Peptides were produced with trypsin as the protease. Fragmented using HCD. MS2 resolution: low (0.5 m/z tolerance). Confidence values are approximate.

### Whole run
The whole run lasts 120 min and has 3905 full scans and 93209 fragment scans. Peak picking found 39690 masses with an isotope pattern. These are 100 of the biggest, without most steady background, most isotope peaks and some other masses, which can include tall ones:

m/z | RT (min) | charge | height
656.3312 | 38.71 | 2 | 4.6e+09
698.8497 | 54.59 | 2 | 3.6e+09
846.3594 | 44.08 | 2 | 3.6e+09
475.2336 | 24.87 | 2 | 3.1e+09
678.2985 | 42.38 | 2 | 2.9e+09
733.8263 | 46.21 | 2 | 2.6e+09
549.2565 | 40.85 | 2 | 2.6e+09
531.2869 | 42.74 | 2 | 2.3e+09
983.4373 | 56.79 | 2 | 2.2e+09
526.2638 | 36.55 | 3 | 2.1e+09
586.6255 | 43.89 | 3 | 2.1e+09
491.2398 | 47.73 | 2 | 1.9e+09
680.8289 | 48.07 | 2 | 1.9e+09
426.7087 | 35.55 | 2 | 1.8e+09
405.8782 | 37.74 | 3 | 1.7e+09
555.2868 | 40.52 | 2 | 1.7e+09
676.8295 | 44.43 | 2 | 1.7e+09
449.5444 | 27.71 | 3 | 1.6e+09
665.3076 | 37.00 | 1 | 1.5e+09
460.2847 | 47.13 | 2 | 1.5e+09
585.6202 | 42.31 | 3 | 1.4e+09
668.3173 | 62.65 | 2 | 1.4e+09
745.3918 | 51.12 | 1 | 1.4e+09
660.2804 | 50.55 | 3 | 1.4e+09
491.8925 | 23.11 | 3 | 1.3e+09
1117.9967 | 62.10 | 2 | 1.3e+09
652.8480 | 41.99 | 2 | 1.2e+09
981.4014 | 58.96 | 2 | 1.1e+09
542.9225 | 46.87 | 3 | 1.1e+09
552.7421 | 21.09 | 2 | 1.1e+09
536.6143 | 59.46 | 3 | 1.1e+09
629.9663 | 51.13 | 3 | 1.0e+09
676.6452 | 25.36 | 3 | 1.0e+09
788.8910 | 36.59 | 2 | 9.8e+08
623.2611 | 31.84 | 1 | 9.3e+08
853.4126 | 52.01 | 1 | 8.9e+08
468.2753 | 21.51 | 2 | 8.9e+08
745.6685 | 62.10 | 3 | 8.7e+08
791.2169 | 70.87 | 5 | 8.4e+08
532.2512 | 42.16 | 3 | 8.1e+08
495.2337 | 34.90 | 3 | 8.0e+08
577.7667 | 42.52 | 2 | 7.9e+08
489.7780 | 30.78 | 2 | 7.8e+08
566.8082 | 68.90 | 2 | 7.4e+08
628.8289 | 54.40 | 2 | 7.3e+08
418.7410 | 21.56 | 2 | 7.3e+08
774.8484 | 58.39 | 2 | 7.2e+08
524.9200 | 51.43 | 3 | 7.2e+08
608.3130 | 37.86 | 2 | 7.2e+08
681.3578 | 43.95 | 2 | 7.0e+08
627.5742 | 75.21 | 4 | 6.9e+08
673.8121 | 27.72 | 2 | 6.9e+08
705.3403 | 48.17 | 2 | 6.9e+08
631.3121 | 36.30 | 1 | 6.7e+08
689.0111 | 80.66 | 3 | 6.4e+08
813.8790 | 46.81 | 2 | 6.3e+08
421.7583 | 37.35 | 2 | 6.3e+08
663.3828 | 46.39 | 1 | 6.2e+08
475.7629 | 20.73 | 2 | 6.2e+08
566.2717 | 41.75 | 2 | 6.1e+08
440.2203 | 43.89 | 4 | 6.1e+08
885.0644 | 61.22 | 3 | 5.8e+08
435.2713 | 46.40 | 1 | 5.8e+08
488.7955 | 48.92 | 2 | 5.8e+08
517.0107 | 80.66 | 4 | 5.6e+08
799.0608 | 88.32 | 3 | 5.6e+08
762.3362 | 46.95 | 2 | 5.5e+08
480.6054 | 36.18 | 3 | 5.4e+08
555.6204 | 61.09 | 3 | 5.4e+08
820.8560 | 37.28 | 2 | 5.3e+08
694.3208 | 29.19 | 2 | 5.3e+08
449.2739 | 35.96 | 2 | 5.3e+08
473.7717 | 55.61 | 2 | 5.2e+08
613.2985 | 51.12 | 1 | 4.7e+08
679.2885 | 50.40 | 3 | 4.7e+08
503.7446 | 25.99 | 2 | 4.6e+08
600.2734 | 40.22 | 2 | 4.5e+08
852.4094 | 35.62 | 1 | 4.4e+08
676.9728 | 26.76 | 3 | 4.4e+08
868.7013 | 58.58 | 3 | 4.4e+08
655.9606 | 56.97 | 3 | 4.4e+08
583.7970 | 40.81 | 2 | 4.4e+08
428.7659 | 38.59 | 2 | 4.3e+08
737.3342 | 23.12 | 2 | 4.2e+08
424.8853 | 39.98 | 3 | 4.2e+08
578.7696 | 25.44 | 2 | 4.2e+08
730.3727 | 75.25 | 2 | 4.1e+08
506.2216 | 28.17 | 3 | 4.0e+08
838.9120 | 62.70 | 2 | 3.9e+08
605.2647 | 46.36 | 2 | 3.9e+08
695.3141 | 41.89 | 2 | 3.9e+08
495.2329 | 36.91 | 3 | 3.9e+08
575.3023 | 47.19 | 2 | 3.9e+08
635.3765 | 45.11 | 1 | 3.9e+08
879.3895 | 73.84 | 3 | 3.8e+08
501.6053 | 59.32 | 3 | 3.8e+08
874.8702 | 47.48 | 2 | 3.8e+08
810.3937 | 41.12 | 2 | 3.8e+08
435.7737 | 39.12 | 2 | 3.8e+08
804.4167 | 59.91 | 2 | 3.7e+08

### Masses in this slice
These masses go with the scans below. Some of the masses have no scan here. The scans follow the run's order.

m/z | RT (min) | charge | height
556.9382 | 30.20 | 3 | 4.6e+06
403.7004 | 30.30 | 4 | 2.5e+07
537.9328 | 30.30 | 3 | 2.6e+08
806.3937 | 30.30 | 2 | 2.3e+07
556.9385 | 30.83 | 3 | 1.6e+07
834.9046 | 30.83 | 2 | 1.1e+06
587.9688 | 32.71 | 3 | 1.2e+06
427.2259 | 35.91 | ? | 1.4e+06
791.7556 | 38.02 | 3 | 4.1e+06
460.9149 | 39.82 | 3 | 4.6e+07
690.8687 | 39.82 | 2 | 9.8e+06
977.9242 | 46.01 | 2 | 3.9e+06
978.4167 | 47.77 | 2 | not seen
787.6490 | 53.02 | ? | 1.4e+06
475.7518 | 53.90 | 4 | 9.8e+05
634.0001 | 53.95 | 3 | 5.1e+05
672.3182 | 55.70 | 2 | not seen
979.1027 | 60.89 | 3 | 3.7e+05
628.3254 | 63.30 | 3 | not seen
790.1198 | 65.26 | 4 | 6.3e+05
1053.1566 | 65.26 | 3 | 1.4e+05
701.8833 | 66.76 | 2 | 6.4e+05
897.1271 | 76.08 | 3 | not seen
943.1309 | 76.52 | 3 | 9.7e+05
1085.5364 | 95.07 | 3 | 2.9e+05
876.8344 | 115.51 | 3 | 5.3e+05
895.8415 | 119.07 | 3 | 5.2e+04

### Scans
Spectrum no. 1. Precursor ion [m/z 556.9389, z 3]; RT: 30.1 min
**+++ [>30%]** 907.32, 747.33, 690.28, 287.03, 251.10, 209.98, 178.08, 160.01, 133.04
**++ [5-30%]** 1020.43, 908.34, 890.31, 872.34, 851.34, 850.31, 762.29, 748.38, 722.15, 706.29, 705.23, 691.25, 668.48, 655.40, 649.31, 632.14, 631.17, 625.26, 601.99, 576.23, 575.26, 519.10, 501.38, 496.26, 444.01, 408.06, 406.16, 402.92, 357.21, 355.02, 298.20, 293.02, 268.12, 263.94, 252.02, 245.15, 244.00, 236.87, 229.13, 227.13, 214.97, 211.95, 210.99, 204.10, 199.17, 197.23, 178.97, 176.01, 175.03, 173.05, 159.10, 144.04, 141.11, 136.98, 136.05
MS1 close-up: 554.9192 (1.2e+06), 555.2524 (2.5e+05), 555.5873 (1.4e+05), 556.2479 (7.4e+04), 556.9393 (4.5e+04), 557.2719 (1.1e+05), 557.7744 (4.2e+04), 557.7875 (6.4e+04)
Matched peaks:
136.05  imm(Y)
204.10  b3++
244.00  b2
649.31  b5
690.28  y5
691.25  y5 13C
747.33  y6
748.38  y6 13C
890.31  y7-NH3
907.32  y7
908.34  y7 13C
1020.43  y8
Ranking:
  KDYELLC(cam)GD(cam)NTRK [40%]
  KDYELLC(cam)GDNTRK(cam) [25%]
  another sequence or form [35%]

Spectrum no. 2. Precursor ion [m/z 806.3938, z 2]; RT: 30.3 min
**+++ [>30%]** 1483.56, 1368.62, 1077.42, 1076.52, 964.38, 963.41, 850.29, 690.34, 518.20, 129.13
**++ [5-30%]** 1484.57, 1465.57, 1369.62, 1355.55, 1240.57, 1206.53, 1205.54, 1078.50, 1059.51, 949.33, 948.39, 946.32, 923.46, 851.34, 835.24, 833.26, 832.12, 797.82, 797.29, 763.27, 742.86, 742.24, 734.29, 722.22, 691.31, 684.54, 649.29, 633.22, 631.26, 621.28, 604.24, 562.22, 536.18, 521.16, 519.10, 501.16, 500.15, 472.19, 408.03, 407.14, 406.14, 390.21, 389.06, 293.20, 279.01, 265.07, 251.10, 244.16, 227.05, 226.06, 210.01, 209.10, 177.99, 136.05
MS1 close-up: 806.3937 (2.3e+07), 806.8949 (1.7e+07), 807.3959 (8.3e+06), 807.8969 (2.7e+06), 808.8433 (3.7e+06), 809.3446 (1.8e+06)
Matched peaks:
129.13  y1-H2O
136.05  imm(Y)
226.06  b2-H2O
244.16  b2
389.06  b3-H2O
407.14  b3
500.15  y4-H2O
501.16  y4-NH3
518.20  y4 or b4-H2O
536.18  b4
621.28  a5
631.26  b5-H2O
633.22  y5
649.29  b5
690.34  y6
691.31  y6 13C
742.24  y12++
797.29  p-H2O++
833.26  y7-NH3
850.29  y7
851.34  y7 13C
946.32  y8-NH3
963.41  y8
964.38  y8 13C
1059.51  y9-NH3
1076.52  y9
1077.42  y9 13C
1205.54  y10
1206.53  y10 13C
1368.62  y11
1369.62  y11 13C
1483.56  y12
1484.57  y12 13C
Ranking:
  KDYELLC(cam)GDNTRK [99%]

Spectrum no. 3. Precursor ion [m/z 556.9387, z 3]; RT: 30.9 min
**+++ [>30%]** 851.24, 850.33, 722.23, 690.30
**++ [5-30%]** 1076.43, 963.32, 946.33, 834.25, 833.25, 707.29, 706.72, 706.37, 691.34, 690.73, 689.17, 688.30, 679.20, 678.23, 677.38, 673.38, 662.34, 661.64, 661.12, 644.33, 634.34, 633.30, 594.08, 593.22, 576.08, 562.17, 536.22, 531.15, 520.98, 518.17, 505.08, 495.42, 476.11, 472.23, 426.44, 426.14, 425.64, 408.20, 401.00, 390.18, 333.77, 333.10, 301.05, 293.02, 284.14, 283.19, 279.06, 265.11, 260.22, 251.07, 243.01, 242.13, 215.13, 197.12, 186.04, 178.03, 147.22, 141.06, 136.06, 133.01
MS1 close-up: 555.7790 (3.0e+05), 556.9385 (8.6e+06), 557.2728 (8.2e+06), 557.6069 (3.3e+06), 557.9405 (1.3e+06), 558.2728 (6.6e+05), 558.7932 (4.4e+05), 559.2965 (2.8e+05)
Relative to scan 2, this peptide measures about 57.02 Da heavier. Recurring here: scan 2's y5, y6, y7, y8 and y9. Moved by the same mass: scan 2's b2 to 301.05, b4 to 593.22, b5 to 706.37.
Matched peaks:
136.06  imm(Y)
186.04  b1
301.05  b2
425.64  y7++
518.17  y4
576.08  b9++ or b4-NH3
593.22  b4
633.30  y5
634.34  y5 13C
688.30  b5-H2O
690.30  y6
706.37  b5
850.33  y7
851.24  y7 13C
963.32  y8
1076.43  y9
Ranking:
  (cam)-KDYELLC(cam)GDNTRK [75%]
  K(cam)DYELLC(cam)GDNTRK [10%]

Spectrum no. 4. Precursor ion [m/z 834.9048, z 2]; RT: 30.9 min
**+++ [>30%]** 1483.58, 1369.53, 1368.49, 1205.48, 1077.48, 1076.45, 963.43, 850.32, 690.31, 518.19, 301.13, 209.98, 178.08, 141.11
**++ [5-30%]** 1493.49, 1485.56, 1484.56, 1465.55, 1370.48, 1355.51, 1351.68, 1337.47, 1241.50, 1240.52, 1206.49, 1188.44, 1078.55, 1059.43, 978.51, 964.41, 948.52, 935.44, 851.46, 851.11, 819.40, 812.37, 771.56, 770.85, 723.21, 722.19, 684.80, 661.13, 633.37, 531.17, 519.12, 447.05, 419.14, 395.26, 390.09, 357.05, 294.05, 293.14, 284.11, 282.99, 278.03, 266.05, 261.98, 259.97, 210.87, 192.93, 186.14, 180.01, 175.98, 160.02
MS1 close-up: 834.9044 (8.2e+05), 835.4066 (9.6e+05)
Relative to scan 2, the neutral mass is about 57.02 Da heavier. The peaks in common include that scan's y6, y7, y8, y9, y10, y11 and y12. Moved by the same mass: scan 2's b2 to 301.13.
Matched peaks:
186.14  b1
282.99  b2-H2O
284.11  b2-NH3
301.13  b2
447.05  b3-NH3
518.19  y4
519.12  y4 13C
633.37  y5 or b10++
684.80  y11++
690.31  y6
819.40  b6
850.32  y7
963.43  y8
964.41  y8 13C
1059.43  y9-NH3
1076.45  y9
1077.48  y9 13C
1188.44  y10-NH3
1205.48  y10
1206.49  y10 13C
1351.68  y11-NH3
1368.49  y11
1369.53  y11 13C
1465.55  y12-H2O
1483.58  y12
1484.56  y12 13C
Ranking:
  (cam)-KDYELLC(cam)GDNTRK [80%]
  K(cam)DYELLC(cam)GDNTRK [10%]

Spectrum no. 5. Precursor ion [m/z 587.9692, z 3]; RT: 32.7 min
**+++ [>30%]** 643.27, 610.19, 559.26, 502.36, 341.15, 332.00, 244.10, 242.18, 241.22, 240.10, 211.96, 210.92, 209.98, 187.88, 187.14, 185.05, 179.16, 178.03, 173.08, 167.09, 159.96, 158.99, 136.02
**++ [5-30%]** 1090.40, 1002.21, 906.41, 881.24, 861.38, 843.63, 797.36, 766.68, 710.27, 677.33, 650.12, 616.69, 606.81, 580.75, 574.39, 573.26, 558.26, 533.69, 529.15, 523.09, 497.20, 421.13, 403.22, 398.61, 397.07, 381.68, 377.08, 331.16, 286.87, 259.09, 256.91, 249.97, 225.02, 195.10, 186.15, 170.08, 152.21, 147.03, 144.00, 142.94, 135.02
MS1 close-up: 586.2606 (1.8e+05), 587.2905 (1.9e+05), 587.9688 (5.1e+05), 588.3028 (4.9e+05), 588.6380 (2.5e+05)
Matched peaks:
136.02  imm(Y)
147.03  y1
332.00  y2
403.22  y3
502.36  y4
573.26  y5
906.41  y8
1090.40  b9
Ranking:
  DNPQTHYYAVAVAK(cam)K [50%]
  DNPQTHYYAVAVAKK(cam) [40%]

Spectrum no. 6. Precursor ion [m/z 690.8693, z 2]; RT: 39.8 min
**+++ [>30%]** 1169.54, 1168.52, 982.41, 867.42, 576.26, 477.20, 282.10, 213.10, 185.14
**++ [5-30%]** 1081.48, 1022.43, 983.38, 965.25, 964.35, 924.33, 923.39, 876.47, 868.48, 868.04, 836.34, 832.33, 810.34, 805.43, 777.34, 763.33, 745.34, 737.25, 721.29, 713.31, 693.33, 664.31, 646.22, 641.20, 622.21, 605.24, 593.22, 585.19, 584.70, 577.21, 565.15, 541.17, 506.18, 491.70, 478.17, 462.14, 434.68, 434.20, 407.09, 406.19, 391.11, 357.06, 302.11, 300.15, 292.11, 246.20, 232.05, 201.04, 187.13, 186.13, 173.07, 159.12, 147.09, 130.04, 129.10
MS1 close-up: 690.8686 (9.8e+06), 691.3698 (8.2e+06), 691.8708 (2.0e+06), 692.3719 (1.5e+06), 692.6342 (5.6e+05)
Matched peaks:
129.10  y1-H2O
130.04  y1-NH3
147.09  y1
185.14  a2
213.10  b2
246.20  y2
282.10  b3-H2O
300.15  b3
357.06  y6++
406.19  y3
434.20  y8++
477.20  y4
491.70  y9++
541.17  y10++
576.26  y5
577.21  y5 13C
584.70  y11++
641.20  y12++
713.31  y6
777.34  a8
805.43  b8
810.34  y7
867.42  y8
876.47  a9
964.35  y9-H2O
965.25  y9-NH3
982.41  y9
983.38  y9 13C
1081.48  y10
1168.52  y11
1169.54  y11 13C
Ranking:
  VLSVDGPHVAC(cam)VK [99%]

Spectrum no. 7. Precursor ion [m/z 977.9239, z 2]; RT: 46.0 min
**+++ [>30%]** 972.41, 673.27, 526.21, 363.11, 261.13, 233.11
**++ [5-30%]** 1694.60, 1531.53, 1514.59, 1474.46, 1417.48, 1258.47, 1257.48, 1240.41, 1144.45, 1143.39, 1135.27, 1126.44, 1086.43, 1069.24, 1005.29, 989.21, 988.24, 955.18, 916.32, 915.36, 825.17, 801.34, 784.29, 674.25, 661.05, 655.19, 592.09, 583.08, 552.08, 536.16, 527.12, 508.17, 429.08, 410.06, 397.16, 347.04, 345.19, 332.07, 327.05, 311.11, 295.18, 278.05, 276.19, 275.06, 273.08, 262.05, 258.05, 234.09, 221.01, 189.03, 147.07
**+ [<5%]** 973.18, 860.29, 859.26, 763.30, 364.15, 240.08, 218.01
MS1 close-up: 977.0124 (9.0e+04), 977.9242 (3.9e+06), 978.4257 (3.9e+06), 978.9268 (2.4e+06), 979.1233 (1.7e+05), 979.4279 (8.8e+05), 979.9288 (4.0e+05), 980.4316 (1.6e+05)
Matched peaks:
147.07  y1
233.11  a2
258.05  y2-H2O
261.13  b2
276.19  y2
345.19  y3-H2O
363.11  y3
364.15  y3 13C
508.17  y4-H2O
526.21  y4
527.12  y4 13C
655.19  y5-H2O
673.27  y5
674.25  y5 13C
784.29  a7 or y6-NH3
801.34  y6
915.36  y7
916.32  y7 13C
972.41  y8
1086.43  y9
1143.39  y10
1144.45  y10 13C
1240.41  y11-NH3
1257.48  y11
1258.47  y11 13C
1417.48  y12
1474.46  y13
1514.59  y14-NH3
1531.53  y14
1694.60  y15
Ranking:
  FIYGGC(cam)NGNGNQFYSEK [99%]

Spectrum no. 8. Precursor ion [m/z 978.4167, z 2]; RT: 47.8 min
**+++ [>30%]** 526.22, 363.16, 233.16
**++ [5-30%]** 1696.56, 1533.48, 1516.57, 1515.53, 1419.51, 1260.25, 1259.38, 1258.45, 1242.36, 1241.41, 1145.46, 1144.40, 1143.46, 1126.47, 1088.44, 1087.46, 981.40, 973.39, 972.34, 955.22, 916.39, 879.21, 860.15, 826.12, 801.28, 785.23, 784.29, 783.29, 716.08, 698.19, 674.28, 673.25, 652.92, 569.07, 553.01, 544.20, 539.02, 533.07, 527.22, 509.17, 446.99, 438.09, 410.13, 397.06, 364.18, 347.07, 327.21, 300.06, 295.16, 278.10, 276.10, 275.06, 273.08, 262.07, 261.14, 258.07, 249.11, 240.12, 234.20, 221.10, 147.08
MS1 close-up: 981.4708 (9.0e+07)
Relative to scan 7, this peptide measures about 0.99 Da heavier. The peaks in common include scan 7's b2, y1, y2, y3, y4, y5 and y6.
Matched peaks:
147.08  y1
233.16  a2
258.07  y2-H2O
261.14  b2
276.10  y2
363.16  y3
364.18  y3 13C
509.17  y4-NH3
526.22  y4
544.20  y9++
673.25  y5
698.19  b6
783.29  y6-H2O
801.28  y6
916.39  y7
973.39  y8
1087.46  y9
1126.47  y10-H2O
1144.40  y10
1241.41  y11-NH3
1242.36  y11-NH3 13C
1258.45  y11
1515.53  y14-NH3
1516.57  y14-NH3 13C
Ranking:
  FIYGGC(cam)NGNGN(deam)QFYSEK [60%]
  FIYGGC(cam)NGN(deam)GNQFYSEK [35%]

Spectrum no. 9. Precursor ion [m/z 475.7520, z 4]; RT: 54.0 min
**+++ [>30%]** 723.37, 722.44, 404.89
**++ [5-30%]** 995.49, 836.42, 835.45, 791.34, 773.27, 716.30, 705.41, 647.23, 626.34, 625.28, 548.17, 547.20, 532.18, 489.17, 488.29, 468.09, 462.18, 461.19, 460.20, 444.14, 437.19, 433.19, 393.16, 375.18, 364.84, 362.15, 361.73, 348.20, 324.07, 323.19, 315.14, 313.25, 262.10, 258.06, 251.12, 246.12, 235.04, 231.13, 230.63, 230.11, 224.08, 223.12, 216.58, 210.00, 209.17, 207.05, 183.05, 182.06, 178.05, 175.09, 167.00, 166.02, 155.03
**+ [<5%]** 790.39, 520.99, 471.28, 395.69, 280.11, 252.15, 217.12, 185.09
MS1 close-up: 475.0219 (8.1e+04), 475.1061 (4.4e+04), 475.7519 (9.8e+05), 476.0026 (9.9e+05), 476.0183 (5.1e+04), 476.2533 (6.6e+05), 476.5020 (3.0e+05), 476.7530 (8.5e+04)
Matched peaks:
175.09  y1
210.00  b2-H2O
262.10  y2
313.25  a3 or y5++
323.19  b3-H2O
361.73  y6++
375.18  y3
395.69  b8-H2O++
404.89  b8++
460.20  b4-H2O
461.19  b4-NH3
462.18  b4-NH3 13C
488.29  y4
489.17  y4 13C
532.18  b5-NH3
625.28  y5
626.34  y5 13C
647.23  b6-NH3
705.41  y6-NH3
722.44  y6
723.37  y6 13C
790.39  b8-H2O
791.34  b8-NH3
835.45  y7
836.42  y7 13C
995.49  y8
Ranking:
  QVLHADSGPC(cam)LPHLLSR [99%]

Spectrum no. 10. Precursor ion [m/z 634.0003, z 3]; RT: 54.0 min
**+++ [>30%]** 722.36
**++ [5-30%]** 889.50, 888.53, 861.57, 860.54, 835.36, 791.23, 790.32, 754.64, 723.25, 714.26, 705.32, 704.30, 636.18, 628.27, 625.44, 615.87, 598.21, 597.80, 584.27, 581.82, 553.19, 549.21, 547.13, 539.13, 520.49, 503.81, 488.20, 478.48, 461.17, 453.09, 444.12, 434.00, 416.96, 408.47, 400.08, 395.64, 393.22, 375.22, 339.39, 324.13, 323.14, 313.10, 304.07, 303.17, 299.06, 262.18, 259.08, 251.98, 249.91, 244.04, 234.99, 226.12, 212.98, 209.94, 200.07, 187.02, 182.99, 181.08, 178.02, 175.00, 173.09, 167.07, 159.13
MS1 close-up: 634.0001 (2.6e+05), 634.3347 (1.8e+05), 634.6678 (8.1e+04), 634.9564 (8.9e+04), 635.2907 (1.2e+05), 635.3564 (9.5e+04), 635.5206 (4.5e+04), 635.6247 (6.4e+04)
Same neutral mass as scan 9, in a different charge state and at about the same time. Shared peaks include scan 9's y1, y2, y3, y4, y5, y6 and y7.
Matched peaks:
175.00  y1
200.07  a2
262.18  y2
313.10  a3 or y5++
323.14  b3-H2O
375.22  y3
453.09  b9++
461.17  b4-NH3
488.20  y4
547.13  y9++ or b15+++
549.21  b5
625.44  y5
628.27  p-H2O+++
704.30  y6-H2O
722.36  y6
723.25  y6 13C
790.32  b8-H2O
835.36  y7
Ranking:
  QVLHADSGPC(cam)LPHLLSR [99%]

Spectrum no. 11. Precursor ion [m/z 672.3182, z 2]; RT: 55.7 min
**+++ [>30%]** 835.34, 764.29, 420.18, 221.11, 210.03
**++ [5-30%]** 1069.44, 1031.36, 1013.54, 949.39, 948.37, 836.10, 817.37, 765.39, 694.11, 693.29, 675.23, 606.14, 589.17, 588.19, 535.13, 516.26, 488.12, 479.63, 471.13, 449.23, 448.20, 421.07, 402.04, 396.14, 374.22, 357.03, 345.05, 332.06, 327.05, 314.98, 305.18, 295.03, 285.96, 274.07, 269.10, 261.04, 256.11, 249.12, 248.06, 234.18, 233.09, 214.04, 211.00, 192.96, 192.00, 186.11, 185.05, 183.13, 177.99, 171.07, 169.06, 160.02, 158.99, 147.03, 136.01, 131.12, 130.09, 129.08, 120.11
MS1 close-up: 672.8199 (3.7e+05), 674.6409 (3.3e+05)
Matched peaks:
120.11  imm(F)
129.08  y1-H2O
147.03  y1
158.99  imm(W)
221.11  a2
248.06  y2
249.12  b2
305.18  y3
396.14  b3
420.18  y4
421.07  y4 13C
588.19  y5-H2O
606.14  y5
675.23  y6-H2O
693.29  y6
694.11  y6 13C
764.29  y7
765.39  y7 13C
817.37  y8-H2O
835.34  y8
948.37  y9
949.39  y9 13C
Ranking:
  TFM(ox)LAASWN(deam)GTK [99%]

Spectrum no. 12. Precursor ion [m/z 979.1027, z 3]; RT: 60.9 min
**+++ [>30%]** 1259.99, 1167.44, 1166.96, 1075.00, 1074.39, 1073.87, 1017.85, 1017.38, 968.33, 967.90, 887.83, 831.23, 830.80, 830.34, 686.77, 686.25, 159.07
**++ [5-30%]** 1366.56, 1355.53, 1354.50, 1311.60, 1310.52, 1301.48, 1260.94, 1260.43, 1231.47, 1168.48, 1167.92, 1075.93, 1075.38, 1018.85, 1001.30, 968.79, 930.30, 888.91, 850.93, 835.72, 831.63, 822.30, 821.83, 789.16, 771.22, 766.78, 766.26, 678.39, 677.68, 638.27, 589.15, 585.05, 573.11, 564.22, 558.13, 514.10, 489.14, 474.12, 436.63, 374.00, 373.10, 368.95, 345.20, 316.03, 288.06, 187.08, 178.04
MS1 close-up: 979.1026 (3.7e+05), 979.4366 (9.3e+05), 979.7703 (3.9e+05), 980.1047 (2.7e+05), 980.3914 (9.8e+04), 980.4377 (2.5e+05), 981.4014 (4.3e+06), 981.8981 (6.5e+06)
Matched peaks:
159.07  imm(W)
187.08  b2
288.06  a3
316.03  b3
474.12  b5
489.14  y4
686.77  y12++
766.26  y13++
771.22  b7-H2O
789.16  b7
830.34  y14++
887.83  y15++
967.90  y16++
1001.30  b9
1017.38  y17++
1074.39  y18++
1166.96  y19++
1231.47  y20++
1259.99  y21++
1310.52  y22++
Ranking:
  DAETGEWLVC(cam)DQC(cam)PPGTFVQRPC(cam)GR [99%]

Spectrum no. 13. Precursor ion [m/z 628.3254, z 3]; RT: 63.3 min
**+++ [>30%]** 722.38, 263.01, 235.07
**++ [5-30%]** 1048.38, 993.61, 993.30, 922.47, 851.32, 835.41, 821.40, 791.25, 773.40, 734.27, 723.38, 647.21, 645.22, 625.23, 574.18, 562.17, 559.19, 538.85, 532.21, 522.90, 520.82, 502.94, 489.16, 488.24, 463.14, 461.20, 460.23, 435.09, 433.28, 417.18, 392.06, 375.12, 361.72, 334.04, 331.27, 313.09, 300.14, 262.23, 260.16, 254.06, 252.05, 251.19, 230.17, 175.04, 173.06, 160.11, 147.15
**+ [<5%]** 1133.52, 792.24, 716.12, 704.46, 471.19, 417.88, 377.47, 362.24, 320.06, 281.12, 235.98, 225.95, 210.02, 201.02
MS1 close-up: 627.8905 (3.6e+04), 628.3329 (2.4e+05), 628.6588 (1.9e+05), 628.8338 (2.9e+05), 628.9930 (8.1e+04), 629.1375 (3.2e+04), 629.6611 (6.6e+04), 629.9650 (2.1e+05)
Relative to scan 9, the neutral mass is about 17.02 Da lighter. The peaks in common include that scan's y1, y2, y3, y4, y5, y6, y6++ and y7.
Matched peaks:
175.04  y1
262.23  y2
313.09  y5++
361.72  y6++
375.12  y3
461.20  b4
471.19  y4-NH3
488.24  y4
532.21  b5
625.23  y5
647.21  b6
722.38  y6
723.38  y6 13C
734.27  b7
791.25  b8
792.24  b8 13C
835.41  y7
1048.38  b10
Ranking:
  (pyro)-QVLHADSGPC(cam)LPHLLSR [99%]

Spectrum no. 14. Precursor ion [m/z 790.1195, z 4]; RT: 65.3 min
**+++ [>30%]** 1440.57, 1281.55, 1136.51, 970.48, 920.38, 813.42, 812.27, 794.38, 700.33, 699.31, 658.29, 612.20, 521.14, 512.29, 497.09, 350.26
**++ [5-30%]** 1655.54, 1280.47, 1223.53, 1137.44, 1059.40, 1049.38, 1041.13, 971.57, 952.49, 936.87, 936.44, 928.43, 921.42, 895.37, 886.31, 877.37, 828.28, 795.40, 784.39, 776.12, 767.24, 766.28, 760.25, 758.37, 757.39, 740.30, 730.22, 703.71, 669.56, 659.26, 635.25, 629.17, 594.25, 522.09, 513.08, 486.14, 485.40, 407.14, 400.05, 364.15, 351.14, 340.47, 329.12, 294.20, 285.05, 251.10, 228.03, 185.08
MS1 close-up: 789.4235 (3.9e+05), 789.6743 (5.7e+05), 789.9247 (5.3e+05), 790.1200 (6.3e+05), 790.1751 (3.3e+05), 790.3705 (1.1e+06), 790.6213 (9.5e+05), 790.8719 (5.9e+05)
Matched peaks:
185.08  a2
294.20  y2
350.26  b6++ or b3
407.14  y3
486.14  b9++
497.09  b4
521.14  y4
594.25  b5-H2O
612.20  b5
658.29  y5
659.26  y5 13C
699.31  b6
730.22  y20+++
740.30  y6-NH3
757.39  y6
784.39  a7
794.38  b7-H2O
812.27  b7
828.28  y14++
886.31  y15++
895.37  b8-H2O
920.38  y7
921.42  y7 13C
936.44  y16++
952.49  b9-H2O
970.48  b9
971.57  b9 13C
1049.38  y8
1059.40  y19++
1136.51  y9
1137.44  y9 13C
1223.53  y10
1280.47  y11
1440.57  y12
1655.54  y14
Ranking:
  VLHFDSITGAGSTTDSQC(cam)GSSEYVHNLFK [99%]

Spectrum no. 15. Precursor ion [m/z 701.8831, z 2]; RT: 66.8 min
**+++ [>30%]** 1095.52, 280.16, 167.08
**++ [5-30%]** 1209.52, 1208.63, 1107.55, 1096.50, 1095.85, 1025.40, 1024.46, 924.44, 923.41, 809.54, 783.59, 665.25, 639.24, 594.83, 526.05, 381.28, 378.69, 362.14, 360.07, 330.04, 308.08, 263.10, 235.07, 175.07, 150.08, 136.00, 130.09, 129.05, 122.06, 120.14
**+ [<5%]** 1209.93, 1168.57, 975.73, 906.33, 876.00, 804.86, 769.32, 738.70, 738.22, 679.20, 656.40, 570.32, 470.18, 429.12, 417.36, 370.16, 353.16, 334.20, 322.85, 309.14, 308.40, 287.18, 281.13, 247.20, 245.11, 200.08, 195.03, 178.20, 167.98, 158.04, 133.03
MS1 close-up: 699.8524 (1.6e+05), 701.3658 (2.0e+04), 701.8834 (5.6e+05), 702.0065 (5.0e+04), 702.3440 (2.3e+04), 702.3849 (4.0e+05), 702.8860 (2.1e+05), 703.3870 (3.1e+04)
Matched peaks:
120.14  imm(F)
158.04  y1-NH3
167.08  a1
175.07  y1
195.03  b1
280.16  a2
308.08  b2
526.05  y4
639.24  y5
665.25  b6
906.33  y8-NH3
923.41  y8
1024.46  y9 or b9
1095.52  y10
1208.63  y11
1209.52  y11 13C
Ranking:
  (cam)-HIATNAVLFFGR [45%]
  H(cam)IATNAVLFFGR [40%]

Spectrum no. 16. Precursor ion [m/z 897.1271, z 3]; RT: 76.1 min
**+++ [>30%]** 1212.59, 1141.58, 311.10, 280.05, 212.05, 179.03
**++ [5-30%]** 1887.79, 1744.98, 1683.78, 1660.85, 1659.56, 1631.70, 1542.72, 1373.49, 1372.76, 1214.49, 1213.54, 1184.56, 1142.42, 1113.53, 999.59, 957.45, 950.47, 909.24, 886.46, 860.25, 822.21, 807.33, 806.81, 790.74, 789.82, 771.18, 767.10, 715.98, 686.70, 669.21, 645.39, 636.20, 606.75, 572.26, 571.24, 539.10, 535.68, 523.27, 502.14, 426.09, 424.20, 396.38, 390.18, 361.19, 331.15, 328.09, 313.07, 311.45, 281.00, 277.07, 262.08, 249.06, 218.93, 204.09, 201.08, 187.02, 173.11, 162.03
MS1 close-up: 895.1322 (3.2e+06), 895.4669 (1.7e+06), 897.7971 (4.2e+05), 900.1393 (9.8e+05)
Matched peaks:
179.03  y1
249.06  a2
262.08  y2-H2O
277.07  b2
280.05  y2
361.19  y3-H2O
390.18  b3
535.68  b9++
571.24  b10++
606.75  b11++
645.39  b5
686.70  b12++
999.59  b8
1141.58  b10
1142.42  b10 13C
1212.59  b11
1372.76  b12
1542.72  b14-H2O
1887.79  b17
Ranking:
  LYLVRPEQAAAC(cam)STVLDPNVLVTC(cam) [99%]

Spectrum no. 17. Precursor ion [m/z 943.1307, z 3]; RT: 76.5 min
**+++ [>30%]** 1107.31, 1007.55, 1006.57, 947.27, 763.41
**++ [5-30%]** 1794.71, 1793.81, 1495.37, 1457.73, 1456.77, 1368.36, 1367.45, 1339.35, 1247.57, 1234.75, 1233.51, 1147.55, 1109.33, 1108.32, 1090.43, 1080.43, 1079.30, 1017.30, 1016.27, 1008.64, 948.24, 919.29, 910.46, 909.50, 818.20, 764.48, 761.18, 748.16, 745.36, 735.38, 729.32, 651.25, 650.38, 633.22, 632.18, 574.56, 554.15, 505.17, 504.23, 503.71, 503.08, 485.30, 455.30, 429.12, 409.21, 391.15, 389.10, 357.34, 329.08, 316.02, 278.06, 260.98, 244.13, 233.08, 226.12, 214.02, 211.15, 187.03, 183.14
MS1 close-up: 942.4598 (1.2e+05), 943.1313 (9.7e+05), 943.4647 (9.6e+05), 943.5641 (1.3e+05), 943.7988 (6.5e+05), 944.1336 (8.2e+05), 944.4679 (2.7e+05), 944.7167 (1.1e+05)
Matched peaks:
214.02  b2
226.12  y2-H2O
244.13  y2
357.34  y3
455.30  y8++
485.30  y4
503.08  b4
504.23  y9++
554.15  b9++
632.18  b5
748.16  b12++
761.18  b6
818.20  b7
909.50  y8
910.46  y8 13C
919.29  a8
947.27  b8
948.24  b8 13C
1006.57  y9
1007.55  y9 13C
1079.30  a9
1107.31  b9
1108.32  b9 13C
1367.45  b11
1368.36  b11 13C
1495.37  b12
Ranking:
  GRC(cam)EEEGEC(cam)PYQVNLPPLTIQLPK [99%]

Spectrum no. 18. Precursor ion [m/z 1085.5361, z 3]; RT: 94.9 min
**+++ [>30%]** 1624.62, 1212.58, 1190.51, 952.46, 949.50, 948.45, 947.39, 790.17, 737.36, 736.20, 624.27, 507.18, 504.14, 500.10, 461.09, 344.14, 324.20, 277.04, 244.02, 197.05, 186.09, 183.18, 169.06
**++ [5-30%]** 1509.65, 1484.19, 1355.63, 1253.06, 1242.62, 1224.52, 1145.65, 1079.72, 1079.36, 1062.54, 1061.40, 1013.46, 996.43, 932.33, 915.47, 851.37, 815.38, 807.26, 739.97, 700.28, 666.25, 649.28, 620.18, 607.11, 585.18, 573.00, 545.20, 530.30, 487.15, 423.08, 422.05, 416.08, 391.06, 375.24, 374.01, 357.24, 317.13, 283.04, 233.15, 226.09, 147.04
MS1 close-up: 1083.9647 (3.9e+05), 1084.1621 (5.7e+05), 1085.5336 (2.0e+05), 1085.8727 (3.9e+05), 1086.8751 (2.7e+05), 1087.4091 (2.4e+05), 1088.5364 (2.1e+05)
Matched peaks:
147.04  y1
244.02  b4++
317.13  y3
374.01  y4
461.09  y5
545.20  a5
607.11  y6-NH3
624.27  y6
736.20  b6
737.36  y7
932.33  b8
947.39  y9
948.45  y9 13C
1061.40  y10 or b9-H2O
1079.36  b9
1190.51  y11
1224.52  b10-H2O
1355.63  b11
1509.65  y14
1624.62  y15
Ranking:
  LDKESYPVFYLFQDGDFENPILYSGAVK [99%]

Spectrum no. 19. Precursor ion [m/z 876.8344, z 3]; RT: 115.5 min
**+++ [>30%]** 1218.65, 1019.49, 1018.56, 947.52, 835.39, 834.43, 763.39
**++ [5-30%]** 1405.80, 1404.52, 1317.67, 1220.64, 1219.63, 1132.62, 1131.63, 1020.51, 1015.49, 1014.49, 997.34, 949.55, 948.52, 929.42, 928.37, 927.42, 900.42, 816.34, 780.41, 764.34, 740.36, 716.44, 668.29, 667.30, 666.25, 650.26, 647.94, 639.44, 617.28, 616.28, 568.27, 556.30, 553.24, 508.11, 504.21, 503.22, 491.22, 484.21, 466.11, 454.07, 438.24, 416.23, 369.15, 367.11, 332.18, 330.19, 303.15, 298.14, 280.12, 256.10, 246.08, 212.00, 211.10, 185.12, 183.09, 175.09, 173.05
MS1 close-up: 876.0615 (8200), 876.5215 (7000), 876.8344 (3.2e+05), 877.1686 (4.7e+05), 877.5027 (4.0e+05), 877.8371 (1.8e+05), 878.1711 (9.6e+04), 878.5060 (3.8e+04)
Matched peaks:
175.09  y1
246.08  y2
298.14  a3
303.15  y3
416.23  y4
454.07  b4
503.22  y5
504.21  y5 13C
556.30  b10++
568.27  b5
616.28  y6
617.28  y6 13C
650.26  b6-NH3
667.30  b6
668.29  b6 13C
740.36  b14-H2O++
763.39  y7
764.34  y7 13C
780.41  b7
816.34  y8-H2O
834.43  y8
835.39  y8 13C
927.42  b8
928.37  b8 13C
929.42  y9-H2O
947.52  y9
948.52  y9 13C
1014.49  b9
1015.49  b9 13C
1018.56  y10
1019.49  y10 13C
1131.63  y11
1132.62  y11 13C
1218.65  y12
1219.63  y12 13C
1317.67  y13
Ranking:
  NPNKNVIFSPLSVSIALAFLSLGAR [99%]

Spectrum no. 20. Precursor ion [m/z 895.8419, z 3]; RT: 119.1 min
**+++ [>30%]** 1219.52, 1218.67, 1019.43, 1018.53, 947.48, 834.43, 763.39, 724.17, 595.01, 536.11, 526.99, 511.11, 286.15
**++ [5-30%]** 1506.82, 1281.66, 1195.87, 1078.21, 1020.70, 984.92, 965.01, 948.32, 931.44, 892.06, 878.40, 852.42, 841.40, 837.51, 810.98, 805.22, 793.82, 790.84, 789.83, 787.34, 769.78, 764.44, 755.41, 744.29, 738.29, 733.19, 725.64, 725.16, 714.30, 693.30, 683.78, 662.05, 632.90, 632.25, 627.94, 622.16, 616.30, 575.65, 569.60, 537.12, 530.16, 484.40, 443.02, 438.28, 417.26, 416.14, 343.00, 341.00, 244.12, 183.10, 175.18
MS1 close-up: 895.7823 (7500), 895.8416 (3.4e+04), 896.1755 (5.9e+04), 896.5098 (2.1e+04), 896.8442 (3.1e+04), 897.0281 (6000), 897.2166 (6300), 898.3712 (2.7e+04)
Against scan 19, this peptide measures about 57.02 Da heavier. Shared peaks include scan 19's y1, y4, y6, y7, y8, y9, y10 and y12. Moved by the same mass: scan 19's b4 to 511.11, b6 to 724.17, b7 to 837.51.
Matched peaks:
175.18  y1
416.14  y4
511.11  b4
536.11  b9++
616.30  y6
724.17  b6
725.16  b6 13C
763.39  y7
764.44  y7 13C
834.43  y8
837.51  b7
947.48  y9
948.32  y9 13C
1018.53  y10
1019.43  y10 13C
1218.67  y12
1219.52  y12 13C
1281.66  b11
Ranking:
  (cam)-NPNKNVIFSPLSVSIALAFLSLGAR [65%]
  NPNK(cam)NVIFSPLSVSIALAFLSLGAR [5%]
  another sequence or form [30%]

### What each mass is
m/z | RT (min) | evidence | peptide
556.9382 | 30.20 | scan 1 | KDYELLC(cam)GD(cam)NTRK (only a guess)
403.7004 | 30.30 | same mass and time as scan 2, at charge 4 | KDYELLC(cam)GDNTRK
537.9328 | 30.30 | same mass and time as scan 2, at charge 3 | KDYELLC(cam)GDNTRK
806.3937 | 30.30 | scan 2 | KDYELLC(cam)GDNTRK
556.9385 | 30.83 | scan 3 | (cam)-KDYELLC(cam)GDNTRK (site uncertain)
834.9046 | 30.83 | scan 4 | (cam)-KDYELLC(cam)GDNTRK (site uncertain)
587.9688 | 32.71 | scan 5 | DNPQTHYYAVAVAK(cam)K (site uncertain)
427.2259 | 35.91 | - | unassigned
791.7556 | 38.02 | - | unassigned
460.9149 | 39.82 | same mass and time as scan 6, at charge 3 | VLSVDGPHVAC(cam)VK
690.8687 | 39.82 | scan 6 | VLSVDGPHVAC(cam)VK
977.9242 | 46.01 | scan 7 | FIYGGC(cam)NGNGNQFYSEK
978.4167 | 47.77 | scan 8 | FIYGGC(cam)NGNGN(deam)QFYSEK (site uncertain)
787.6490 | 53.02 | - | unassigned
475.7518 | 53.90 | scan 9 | QVLHADSGPC(cam)LPHLLSR
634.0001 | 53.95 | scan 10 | QVLHADSGPC(cam)LPHLLSR
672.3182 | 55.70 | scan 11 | TFM(ox)LAASWN(deam)GTK
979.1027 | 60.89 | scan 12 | DAETGEWLVC(cam)DQC(cam)PPGTFVQRPC(cam)GR
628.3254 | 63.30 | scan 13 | (pyro)-QVLHADSGPC(cam)LPHLLSR
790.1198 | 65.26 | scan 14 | VLHFDSITGAGSTTDSQC(cam)GSSEYVHNLFK
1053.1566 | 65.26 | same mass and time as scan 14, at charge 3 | VLHFDSITGAGSTTDSQC(cam)GSSEYVHNLFK
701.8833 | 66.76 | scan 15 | (cam)-HIATNAVLFFGR (site uncertain)
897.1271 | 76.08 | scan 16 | LYLVRPEQAAAC(cam)STVLDPNVLVTC(cam)
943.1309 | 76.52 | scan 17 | GRC(cam)EEEGEC(cam)PYQVNLPPLTIQLPK
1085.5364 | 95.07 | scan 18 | LDKESYPVFYLFQDGDFENPILYSGAVK
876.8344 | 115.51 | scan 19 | NPNKNVIFSPLSVSIALAFLSLGAR
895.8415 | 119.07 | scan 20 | (cam)-NPNKNVIFSPLSVSIALAFLSLGAR (uncertain)